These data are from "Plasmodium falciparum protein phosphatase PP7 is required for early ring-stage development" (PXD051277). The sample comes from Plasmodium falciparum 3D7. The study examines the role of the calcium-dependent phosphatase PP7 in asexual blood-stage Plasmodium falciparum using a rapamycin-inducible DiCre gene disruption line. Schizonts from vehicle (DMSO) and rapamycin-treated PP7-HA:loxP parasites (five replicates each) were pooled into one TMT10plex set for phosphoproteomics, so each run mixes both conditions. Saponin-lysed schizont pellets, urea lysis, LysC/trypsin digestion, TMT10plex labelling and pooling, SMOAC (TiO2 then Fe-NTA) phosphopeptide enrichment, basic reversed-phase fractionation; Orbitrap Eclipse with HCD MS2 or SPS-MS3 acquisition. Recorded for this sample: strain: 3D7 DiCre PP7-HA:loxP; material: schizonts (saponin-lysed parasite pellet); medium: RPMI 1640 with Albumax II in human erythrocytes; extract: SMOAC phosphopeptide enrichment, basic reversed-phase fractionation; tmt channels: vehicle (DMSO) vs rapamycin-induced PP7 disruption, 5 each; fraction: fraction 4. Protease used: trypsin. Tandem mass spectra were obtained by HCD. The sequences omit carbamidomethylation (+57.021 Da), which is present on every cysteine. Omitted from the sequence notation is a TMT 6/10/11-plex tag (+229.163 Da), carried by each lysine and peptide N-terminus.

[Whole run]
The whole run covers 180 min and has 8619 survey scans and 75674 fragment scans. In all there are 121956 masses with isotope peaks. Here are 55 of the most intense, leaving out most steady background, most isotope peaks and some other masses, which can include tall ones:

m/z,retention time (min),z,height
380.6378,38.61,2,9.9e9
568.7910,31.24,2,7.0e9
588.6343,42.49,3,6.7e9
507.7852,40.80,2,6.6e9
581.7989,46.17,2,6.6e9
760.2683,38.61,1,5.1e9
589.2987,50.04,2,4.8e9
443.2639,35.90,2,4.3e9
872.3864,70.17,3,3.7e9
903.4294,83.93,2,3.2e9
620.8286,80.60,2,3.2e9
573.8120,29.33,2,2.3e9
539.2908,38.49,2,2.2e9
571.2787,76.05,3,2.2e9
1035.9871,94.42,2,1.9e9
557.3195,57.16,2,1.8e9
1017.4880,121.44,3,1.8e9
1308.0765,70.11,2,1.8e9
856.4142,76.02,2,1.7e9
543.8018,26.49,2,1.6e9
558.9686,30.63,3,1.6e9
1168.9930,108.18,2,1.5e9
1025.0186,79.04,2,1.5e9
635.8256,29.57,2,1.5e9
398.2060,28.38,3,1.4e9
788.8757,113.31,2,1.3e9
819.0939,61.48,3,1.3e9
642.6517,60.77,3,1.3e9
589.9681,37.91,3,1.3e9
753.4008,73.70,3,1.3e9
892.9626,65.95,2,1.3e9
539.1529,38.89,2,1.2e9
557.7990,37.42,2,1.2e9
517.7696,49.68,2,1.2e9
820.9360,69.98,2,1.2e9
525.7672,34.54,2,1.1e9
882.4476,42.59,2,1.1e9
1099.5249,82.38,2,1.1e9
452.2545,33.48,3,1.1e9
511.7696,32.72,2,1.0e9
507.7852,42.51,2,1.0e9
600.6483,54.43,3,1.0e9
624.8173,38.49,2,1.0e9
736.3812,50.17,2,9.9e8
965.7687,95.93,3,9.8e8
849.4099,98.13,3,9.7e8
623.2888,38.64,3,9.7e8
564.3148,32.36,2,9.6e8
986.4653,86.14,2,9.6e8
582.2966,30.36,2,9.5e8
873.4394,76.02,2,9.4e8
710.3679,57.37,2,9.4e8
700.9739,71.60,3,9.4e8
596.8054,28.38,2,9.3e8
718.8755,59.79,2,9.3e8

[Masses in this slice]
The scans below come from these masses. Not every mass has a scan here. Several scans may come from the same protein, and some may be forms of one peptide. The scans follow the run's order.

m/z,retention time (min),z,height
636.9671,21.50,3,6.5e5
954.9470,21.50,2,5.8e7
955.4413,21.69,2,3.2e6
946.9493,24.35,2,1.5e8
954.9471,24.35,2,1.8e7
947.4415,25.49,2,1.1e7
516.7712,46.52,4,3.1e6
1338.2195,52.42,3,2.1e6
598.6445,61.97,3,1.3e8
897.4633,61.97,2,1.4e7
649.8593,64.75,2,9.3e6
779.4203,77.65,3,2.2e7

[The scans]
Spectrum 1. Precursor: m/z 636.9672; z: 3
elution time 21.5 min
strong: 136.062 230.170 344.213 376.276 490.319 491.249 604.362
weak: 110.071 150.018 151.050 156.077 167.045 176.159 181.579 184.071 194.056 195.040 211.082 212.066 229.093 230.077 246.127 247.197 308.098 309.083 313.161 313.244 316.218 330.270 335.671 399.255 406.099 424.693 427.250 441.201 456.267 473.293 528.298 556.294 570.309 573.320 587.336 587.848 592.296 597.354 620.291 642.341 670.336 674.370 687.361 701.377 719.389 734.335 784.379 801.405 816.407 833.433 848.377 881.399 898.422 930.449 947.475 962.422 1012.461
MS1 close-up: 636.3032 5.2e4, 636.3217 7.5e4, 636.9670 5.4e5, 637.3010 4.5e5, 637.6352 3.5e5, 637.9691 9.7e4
Labelled peaks: 376.276 -> y1 | 490.319 -> y2 | 604.362 -> y3 | 719.389 -> y4 | 833.433 -> y5 | 947.475 -> y6 | 344.213 -> b1 | 491.249 -> b2 | 620.291 -> b3 | 734.335 -> b4 | 848.377 -> b5 | 962.422 -> b6 | 473.293 -> y2-NH3 | 587.336 -> y3-NH3 | 701.377 -> y4-H2O | 816.407 -> y5-NH3 | 930.449 -> y6-NH3 | 427.250 -> b2-CH4SO | 556.294 -> b3-CH4SO | 670.336 -> b4-CH4SO | 784.379 -> b5-CH4SO | 898.422 -> b6-CH4SO | 1012.461 -> b7-CH4SO | 316.218 -> a1 | 592.296 -> a3 | 230.170 -> tag ion
Best candidate: NM[+15.9949]ENNNNNDNNK
Conf.: high
Close rivals: -

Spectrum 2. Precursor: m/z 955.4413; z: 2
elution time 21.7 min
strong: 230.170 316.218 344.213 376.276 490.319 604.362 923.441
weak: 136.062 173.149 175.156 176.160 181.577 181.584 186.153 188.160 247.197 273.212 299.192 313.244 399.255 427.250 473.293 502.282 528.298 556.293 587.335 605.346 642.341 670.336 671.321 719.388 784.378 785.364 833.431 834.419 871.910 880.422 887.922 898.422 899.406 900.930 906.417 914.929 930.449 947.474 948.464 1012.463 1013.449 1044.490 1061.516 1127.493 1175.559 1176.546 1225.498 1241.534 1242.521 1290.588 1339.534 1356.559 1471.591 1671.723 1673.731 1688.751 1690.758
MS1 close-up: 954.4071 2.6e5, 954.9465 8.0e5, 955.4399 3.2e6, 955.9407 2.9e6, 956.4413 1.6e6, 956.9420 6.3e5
Compared with scan 1, this peptide measures about 0.99 Da heavier. The peaks in common include scan 1's b1, y1, y2, y3, y4, y5 and y6.
Labelled peaks: 376.276 -> y1 | 490.319 -> y2 | 604.362 -> y3 | 719.388 -> y4 | 833.431 -> y5 | 947.474 -> y6 | 1061.516 -> y7 | 1176.546 -> y8 | 1290.588 -> y9 | 344.213 -> b1 | 473.293 -> y2-NH3 | 587.335 -> y3-NH3 | 930.449 -> y6-NH3 | 1044.490 -> y7-NH3 | 427.250 -> b2-CH4SO | 556.293 -> b3-CH4SO | 670.336 -> b4-CH4SO | 785.364 -> b5-CH4SO | 899.406 -> b6-CH4SO | 1013.449 -> b7-CH4SO | 1127.493 -> b8-CH4SO | 1242.521 -> b9-CH4SO | 1356.559 -> b10-CH4SO | 316.218 -> a1 | 923.441 -> prec-CH4SO²⁺ | 230.170 -> tag ion
Best candidate: NM[+15.9949]ENN[+0.9840]NNNDNNK
Conf.: medium
Close rivals: NM[+15.9949]EN[+0.9840]NNNNDNNK (very low)
Localization is not certain.

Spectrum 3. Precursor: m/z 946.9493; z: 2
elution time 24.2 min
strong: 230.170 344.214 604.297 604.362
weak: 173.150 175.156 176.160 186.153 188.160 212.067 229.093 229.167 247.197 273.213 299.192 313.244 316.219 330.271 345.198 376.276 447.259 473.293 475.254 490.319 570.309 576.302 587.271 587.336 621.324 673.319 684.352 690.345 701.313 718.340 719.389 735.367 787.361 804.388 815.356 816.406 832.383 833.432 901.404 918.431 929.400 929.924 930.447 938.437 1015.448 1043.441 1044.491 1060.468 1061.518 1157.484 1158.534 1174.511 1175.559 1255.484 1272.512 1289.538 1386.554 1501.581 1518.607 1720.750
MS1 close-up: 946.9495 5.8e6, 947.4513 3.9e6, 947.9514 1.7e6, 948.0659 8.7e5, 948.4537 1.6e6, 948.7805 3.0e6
Compared with scan 1, this peptide measures about 16.00 Da lighter. Shared peaks include that scan's b1, y1, y2, y3, y4 and y5. Moved by the same mass: that scan's b2 to 475.254, b3 to 604.297, b4 to 718.340, b5 to 832.383.
Labelled peaks: 376.276 -> y1 | 490.319 -> y2 | 604.362 -> y3 | 719.389 -> y4 | 833.432 -> y5 | 1061.518 -> y7 | 1175.559 -> y8 | 344.214 -> b1 | 475.254 -> b2 | 604.297 -> b3 | 718.340 -> b4 | 832.383 -> b5 | 1060.468 -> b7 | 1174.511 -> b8 | 1289.538 -> b9 | 473.293 -> y2-NH3 | 587.336 -> y3-NH3 | 816.406 -> y5-NH3 | 930.447 -> y6-NH3 | 1044.491 -> y7-NH3 | 1158.534 -> y8-NH3 | 587.271 -> b3-NH3 | 701.313 -> b4-NH3 | 815.356 -> b5-NH3 | 929.400 -> b6-NH3 | 1043.441 -> b7-NH3 | 1157.484 -> b8-NH3 | 1272.512 -> b9-NH3 | 1386.554 -> b10-NH3 | 316.219 -> a1 | 447.259 -> a2 | 576.302 -> a3 | 690.345 -> a4 | 804.388 -> a5 | 938.437 -> prec-NH3²⁺ | 229.093 -> int NN | 230.170 -> tag ion
Best candidate: NMENNNNNDNNK
Conf.: high
Close rivals: -

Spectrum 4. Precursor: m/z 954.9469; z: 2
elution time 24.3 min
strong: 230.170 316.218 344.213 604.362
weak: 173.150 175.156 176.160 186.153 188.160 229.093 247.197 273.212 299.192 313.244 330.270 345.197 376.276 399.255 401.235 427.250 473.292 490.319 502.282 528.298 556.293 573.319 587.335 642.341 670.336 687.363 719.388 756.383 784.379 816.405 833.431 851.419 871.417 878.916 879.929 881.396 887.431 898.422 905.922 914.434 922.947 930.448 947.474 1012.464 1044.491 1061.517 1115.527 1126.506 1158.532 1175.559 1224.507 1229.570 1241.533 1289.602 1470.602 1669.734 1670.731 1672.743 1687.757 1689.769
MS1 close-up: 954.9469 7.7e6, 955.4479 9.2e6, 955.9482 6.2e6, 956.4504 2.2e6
The same neutral mass as scan 1, in a different charge state, but 3 min later. The peaks in common include that scan's b1, y1, y2, y3, y4, y5 and y6.
Labelled peaks: 376.276 -> y1 | 490.319 -> y2 | 604.362 -> y3 | 719.388 -> y4 | 833.431 -> y5 | 947.474 -> y6 | 1061.517 -> y7 | 1175.559 -> y8 | 1289.602 -> y9 | 344.213 -> b1 | 473.292 -> y2-NH3 | 587.335 -> y3-NH3 | 816.405 -> y5-NH3 | 930.448 -> y6-NH3 | 1044.491 -> y7-NH3 | 1158.532 -> y8-NH3 | 427.250 -> b2-CH4SO | 556.293 -> b3-CH4SO | 670.336 -> b4-CH4SO | 784.379 -> b5-CH4SO | 898.422 -> b6-CH4SO | 1012.464 -> b7-CH4SO | 1126.506 -> b8-CH4SO | 1241.533 -> b9-CH4SO | 316.218 -> a1 | 922.947 -> prec-CH4SO²⁺ | 230.170 -> tag ion
Best candidate: NM[+15.9949]ENNNNNDNNK
Conf.: high
Close rivals: -

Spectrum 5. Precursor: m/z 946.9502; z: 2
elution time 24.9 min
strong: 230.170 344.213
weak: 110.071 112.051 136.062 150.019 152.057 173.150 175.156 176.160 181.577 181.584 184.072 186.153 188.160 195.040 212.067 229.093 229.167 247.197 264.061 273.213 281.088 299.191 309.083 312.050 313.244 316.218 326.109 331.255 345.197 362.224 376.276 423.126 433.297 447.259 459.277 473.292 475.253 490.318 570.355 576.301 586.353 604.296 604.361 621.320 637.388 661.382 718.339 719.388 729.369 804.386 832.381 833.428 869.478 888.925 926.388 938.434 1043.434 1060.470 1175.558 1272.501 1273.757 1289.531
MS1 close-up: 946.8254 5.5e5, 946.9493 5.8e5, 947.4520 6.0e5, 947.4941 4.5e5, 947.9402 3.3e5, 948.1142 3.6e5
The same precursor as scan 3. Recurring here: that scan's b7, b9, y1, y2, y3, y4, y5 and y8.
Labelled peaks: 376.276 -> y1 | 490.318 -> y2 | 604.361 -> y3 | 719.388 -> y4 | 833.428 -> y5 | 1175.558 -> y8 | 344.213 -> b1 | 475.253 -> b2 | 604.296 -> b3 | 718.339 -> b4 | 832.381 -> b5 | 1060.470 -> b7 | 1289.531 -> b9 | 473.292 -> y2-NH3 | 586.353 -> y3-H2O | 1043.434 -> b7-NH3 | 1272.501 -> b9-NH3 | 316.218 -> a1 | 447.259 -> a2 | 576.301 -> a3 | 804.386 -> a5 | 938.434 -> prec-NH3²⁺ | 230.170 -> tag ion
Best candidate: NMENNNNNDNNK
Conf.: high
Close rivals: -

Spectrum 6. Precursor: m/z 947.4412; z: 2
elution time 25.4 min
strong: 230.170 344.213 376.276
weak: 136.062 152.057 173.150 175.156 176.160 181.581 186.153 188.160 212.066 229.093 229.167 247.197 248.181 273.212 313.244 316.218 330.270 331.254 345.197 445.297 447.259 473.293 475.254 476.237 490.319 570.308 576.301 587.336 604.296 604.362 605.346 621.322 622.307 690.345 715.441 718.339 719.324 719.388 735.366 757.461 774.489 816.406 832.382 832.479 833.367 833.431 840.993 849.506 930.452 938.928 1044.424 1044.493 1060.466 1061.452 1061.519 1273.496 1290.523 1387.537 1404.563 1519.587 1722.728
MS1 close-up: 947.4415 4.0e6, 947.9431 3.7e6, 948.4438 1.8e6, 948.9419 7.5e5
Relative to scan 5, this peptide measures about 0.98 Da heavier. The peaks in common include that scan's b2, b3, b4, y1, y2, y3, y4 and y5. Moved by the same mass: scan 5's b5 to 833.367, b7 to 1061.452, b9 to 1290.523.
Labelled peaks: 376.276 -> y1 | 490.319 -> y2 | 604.362 -> y3 | 719.388 -> y4 | 833.431 -> y5 | 1061.519 -> y7 | 344.213 -> b1 | 475.254 -> b2 | 604.296 -> b3 | 718.339 -> b4 | 833.367 -> b5 | 1061.452 -> b7 | 1290.523 -> b9 | 1404.563 -> b10 | 473.293 -> y2-NH3 | 587.336 -> y3-NH3 | 816.406 -> y5-NH3 | 930.452 -> y6-NH3 | 1044.493 -> y7-NH3 | 1044.424 -> b7-NH3 | 1273.496 -> b9-NH3 | 1387.537 -> b10-NH3 | 316.218 -> a1 | 447.259 -> a2 | 576.301 -> a3 | 690.345 -> a4 | 938.928 -> prec-NH3²⁺ | 229.093 -> int NN | 230.170 -> tag ion
Best candidate: NMENN[+0.9840]NNNDNNK
Conf.: medium
Close rivals: NMEN[+0.9840]NNNNDNNK (very low)
Localization is not certain.

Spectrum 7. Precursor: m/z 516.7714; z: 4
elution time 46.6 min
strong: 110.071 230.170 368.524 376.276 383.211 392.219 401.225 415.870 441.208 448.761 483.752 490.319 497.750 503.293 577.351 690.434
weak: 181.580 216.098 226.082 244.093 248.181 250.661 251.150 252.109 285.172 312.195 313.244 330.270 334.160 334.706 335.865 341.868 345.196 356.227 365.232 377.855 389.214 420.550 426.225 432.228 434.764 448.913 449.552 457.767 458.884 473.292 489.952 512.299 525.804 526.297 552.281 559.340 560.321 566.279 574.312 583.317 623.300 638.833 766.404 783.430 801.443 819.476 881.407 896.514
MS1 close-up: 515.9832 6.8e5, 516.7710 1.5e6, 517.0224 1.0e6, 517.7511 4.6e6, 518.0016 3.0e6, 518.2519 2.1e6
Labelled peaks: 376.276 -> y1 | 490.319 -> y2 | 577.351 -> y3 | 690.434 -> y4 | 819.476 -> y5 | 250.661 -> b2²⁺ | 334.160 -> b3²⁺ | 881.407 -> b5 | 441.208 -> b5²⁺ | 497.750 -> b6²⁺ | 566.279 -> b7²⁺ | 377.855 -> b7³⁺ | 623.300 -> b8²⁺ | 415.870 -> b8³⁺ | 458.884 -> b9³⁺ | 473.292 -> y2-NH3 | 559.340 -> y3-H2O | 560.321 -> y3-NH3 | 285.172 -> b3-H3PO4²⁺ | 334.706 -> b4-H3PO4²⁺ | 783.430 -> b5-H3PO4 | 392.219 -> b5-H3PO4²⁺ | 896.514 -> b6-H3PO4 | 448.761 -> b6-H3PO4²⁺ | 574.312 -> b8-H3PO4²⁺ | 638.833 -> b9-H3PO4²⁺ | 216.098 -> int NE-CO | 226.082 -> int NE-H2O | 244.093 -> int NE | 251.150 -> int IH | 252.109 -> int HN | 110.071 -> imm(H) | 230.170 -> tag ion
Best candidate: NRS[+79.9663]VDIHNELSNK
Conf.: high
Close rivals: -

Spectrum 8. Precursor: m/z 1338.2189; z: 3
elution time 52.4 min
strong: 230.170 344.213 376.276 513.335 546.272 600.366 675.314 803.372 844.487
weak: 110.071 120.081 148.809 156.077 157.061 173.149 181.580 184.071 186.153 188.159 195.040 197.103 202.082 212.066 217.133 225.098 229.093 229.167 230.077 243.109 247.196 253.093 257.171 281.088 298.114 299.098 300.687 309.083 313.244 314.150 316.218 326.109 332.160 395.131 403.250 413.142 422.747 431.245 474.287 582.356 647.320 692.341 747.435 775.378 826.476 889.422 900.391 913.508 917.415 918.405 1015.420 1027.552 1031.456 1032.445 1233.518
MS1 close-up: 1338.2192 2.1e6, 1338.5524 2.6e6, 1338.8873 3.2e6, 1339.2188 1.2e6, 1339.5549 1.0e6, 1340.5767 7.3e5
Labelled peaks: 376.276 -> y1 | 513.335 -> y2 | 257.171 -> y2²⁺ | 600.366 -> y3 | 300.687 -> y3²⁺ | 747.435 -> y4 | 844.487 -> y5 | 422.747 -> y5²⁺ | 344.213 -> b1 | 431.245 -> b2 | 546.272 -> b3 | 675.314 -> b4 | 803.372 -> b5 | 917.415 -> b6 | 1031.456 -> b7 | 582.356 -> y3-H2O | 826.476 -> y5-H2O | 913.508 -> y6-H3PO4 | 1027.552 -> y7-H3PO4 | 900.391 -> b6-NH3 | 316.218 -> a1 | 403.250 -> a2 | 647.320 -> a4 | 775.378 -> a5 | 889.422 -> a6 | 184.071 -> int NS-H2O | 197.103 -> int SH-CO | 202.082 -> int NS | 225.098 -> int SH | 229.093 -> int NN | 243.109 -> int QN | 314.150 -> int PFS-H2O | 332.160 -> int PFS | 110.071 -> imm(H) | 120.081 -> imm(F) | 230.170 -> tag ion
Best candidate: NSDEQNNSNNNNNNSSSSNFCSNNNS[+79.9663]PFSHK selected as M+1
Conf.: low
Close rivals: NSDEQNN[+0.9840]SNNNNNNSSSS[+79.9663]NFCSNNNSPFSHK (very low); NSDEQN[+0.9840]NSNNNNNNSSSS[+79.9663]NFCSNNNSPFSHK (very low); NSDEQNNSN[+0.9840]NNNNNSSSS[+79.9663]NFCSNNNSPFSHK (very low)

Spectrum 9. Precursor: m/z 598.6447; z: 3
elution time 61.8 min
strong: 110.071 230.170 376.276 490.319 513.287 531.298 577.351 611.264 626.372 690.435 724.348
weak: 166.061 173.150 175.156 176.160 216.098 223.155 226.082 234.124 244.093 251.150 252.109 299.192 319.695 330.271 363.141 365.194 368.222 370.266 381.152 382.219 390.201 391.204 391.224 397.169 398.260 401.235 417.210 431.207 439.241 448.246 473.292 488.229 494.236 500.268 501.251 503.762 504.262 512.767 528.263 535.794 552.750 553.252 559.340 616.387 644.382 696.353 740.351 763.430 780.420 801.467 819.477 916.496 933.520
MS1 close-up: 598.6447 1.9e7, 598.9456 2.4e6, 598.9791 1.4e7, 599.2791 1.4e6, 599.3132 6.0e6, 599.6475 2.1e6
Compared with scan 7, this peptide measures about 270.14 Da lighter. Recurring here: scan 7's y1, y2, y3, y4 and y5. Shifted by that mass, divided by the ion's charge: scan 7's b5 to 611.264 (b3 here), b7²⁺ to 431.207 (b5²⁺ here), b8²⁺ to 488.229 (b6²⁺ here).
Labelled peaks: 376.276 -> y1 | 490.319 -> y2 | 577.351 -> y3 | 690.435 -> y4 | 819.477 -> y5 | 933.520 -> y6 | 535.794 -> y7²⁺ | 397.169 -> b1 | 611.264 -> b3 | 724.348 -> b4 | 431.207 -> b5²⁺ | 488.229 -> b6²⁺ | 552.750 -> b7²⁺ | 473.292 -> y2-NH3 | 559.340 -> y3-H2O | 801.467 -> y5-H2O | 401.235 -> y5-H2O²⁺ | 916.496 -> y6-NH3 | 398.260 -> b2-H3PO4 | 513.287 -> b3-H3PO4 | 626.372 -> b4-H3PO4 | 763.430 -> b5-H3PO4 | 382.219 -> b5-H3PO4²⁺ | 439.241 -> b6-H3PO4²⁺ | 503.762 -> b7-H3PO4²⁺ | 696.353 -> a4 | 216.098 -> int NE-CO | 223.155 -> int IH-CO | 226.082 -> int NE-H2O | 244.093 -> int NE | 251.150 -> int IH | 252.109 -> int HN | 363.141 -> int HNE-H2O | 365.194 -> int IHN | 381.152 -> int HNE | 494.236 -> int IHNE | 110.071 -> imm(H) | 230.170 -> tag ion | 504.262 -> b7-H3PO4²⁺+i | 553.252 -> b7²⁺+i
Best candidate: S[+79.9663]VDIHNELSNK
Conf.: high
Close rivals: -

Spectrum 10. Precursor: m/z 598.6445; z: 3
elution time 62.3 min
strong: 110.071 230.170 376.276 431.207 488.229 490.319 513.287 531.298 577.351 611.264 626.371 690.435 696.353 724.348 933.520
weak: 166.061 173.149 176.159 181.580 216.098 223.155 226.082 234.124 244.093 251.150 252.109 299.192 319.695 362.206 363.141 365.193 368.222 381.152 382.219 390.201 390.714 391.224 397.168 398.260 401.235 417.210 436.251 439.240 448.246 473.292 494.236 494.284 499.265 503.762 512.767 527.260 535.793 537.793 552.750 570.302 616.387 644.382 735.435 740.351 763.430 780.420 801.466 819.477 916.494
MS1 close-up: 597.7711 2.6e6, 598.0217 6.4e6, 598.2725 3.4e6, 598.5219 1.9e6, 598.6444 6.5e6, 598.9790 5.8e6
The same precursor as scan 9. Recurring here: that scan's b7²⁺, y1, y2, y3, y4, y5, y6 and y7²⁺.
Labelled peaks: 376.276 -> y1 | 490.319 -> y2 | 577.351 -> y3 | 690.435 -> y4 | 819.477 -> y5 | 933.520 -> y6 | 535.793 -> y7²⁺ | 397.168 -> b1 | 611.264 -> b3 | 724.348 -> b4 | 431.207 -> b5²⁺ | 488.229 -> b6²⁺ | 552.750 -> b7²⁺ | 473.292 -> y2-NH3 | 801.466 -> y5-H2O | 401.235 -> y5-H2O²⁺ | 916.494 -> y6-NH3 | 398.260 -> b2-H3PO4 | 513.287 -> b3-H3PO4 | 626.371 -> b4-H3PO4 | 763.430 -> b5-H3PO4 | 382.219 -> b5-H3PO4²⁺ | 439.240 -> b6-H3PO4²⁺ | 503.762 -> b7-H3PO4²⁺ | 696.353 -> a4 | 216.098 -> int NE-CO | 223.155 -> int IH-CO | 226.082 -> int NE-H2O | 244.093 -> int NE | 251.150 -> int IH | 252.109 -> int HN | 363.141 -> int HNE-H2O | 365.193 -> int IHN | 381.152 -> int HNE | 494.236 -> int IHNE | 110.071 -> imm(H) | 230.170 -> tag ion
Best candidate: S[+79.9663]VDIHNELSNK
Conf.: high
Close rivals: -

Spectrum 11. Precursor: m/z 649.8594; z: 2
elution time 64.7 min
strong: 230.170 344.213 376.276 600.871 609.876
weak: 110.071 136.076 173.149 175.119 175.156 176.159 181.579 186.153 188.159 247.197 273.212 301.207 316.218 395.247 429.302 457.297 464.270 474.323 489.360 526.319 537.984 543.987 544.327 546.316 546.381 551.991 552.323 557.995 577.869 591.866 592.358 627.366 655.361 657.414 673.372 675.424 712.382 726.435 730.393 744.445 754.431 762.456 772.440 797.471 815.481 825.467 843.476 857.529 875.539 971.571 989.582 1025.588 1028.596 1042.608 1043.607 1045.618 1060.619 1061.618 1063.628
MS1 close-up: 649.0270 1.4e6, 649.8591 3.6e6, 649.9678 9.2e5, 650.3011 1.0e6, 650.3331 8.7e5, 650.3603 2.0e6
Labelled peaks: 376.276 -> y1 | 489.360 -> y2 | 546.381 -> y3 | 675.424 -> y4 | 344.213 -> b1 | 457.297 -> b2 | 657.414 -> y4-H2O | 744.445 -> y5-H3PO4 | 857.529 -> y6-H3PO4 | 526.319 -> b3-H3PO4 | 655.361 -> b4-H3PO4 | 712.382 -> b5-H3PO4 | 825.467 -> b6-H3PO4 | 316.218 -> a1 | 429.302 -> a2 | 600.871 -> prec-H3PO4²⁺ | 230.170 -> tag ion
Best candidate: NLS[+79.9663]EGIK
Conf.: high
Close rivals: -

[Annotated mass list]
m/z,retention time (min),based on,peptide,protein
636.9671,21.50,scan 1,NM[+15.9949]ENNNNNDNNK,"26S protease regulatory subunit 8, putative (Q8I4U5)"
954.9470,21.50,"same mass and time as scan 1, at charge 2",NM[+15.9949]ENNNNNDNNK,"26S protease regulatory subunit 8, putative (Q8I4U5)"
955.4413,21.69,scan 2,NM[+15.9949]ENN[+0.9840]NNNDNNK (site uncertain),"26S protease regulatory subunit 8, putative (Q8I4U5)"
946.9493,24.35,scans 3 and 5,NMENNNNNDNNK,"26S protease regulatory subunit 8, putative (Q8I4U5)"
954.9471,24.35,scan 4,NM[+15.9949]ENNNNNDNNK,"26S protease regulatory subunit 8, putative (Q8I4U5)"
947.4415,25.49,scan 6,NMENN[+0.9840]NNNDNNK (site uncertain),"26S protease regulatory subunit 8, putative (Q8I4U5)"
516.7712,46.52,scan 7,NRS[+79.9663]VDIHNELSNK,APE1
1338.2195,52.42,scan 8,NSDEQNNSNNNNNNSSSSNFCSNNNS[+79.9663]PFSHK selected as M+1 (modification uncertain),APE1
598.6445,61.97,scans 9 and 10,S[+79.9663]VDIHNELSNK,APE1
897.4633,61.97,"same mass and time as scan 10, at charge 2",S[+79.9663]VDIHNELSNK,APE1
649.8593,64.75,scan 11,NLS[+79.9663]EGIK,"26S protease regulatory subunit 8, putative (Q8I4U5)"
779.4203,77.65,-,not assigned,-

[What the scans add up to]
- Scans 1, 2, 3, 4, 5, 6 and 11: 2 peptides of 26S protease regulatory subunit 8, putative (PF3D7_1248900, Q8I4U5). These scans cover residues 12-18 and 25-36 of its 435 residues.
- Scans 7, 8, 9 and 10: 3 peptides of DNA-(apurinic or apyrimidinic site) endonuclease (APE1, O97240). These scans cover residues 76-106 and 248-260 of its 617 residues.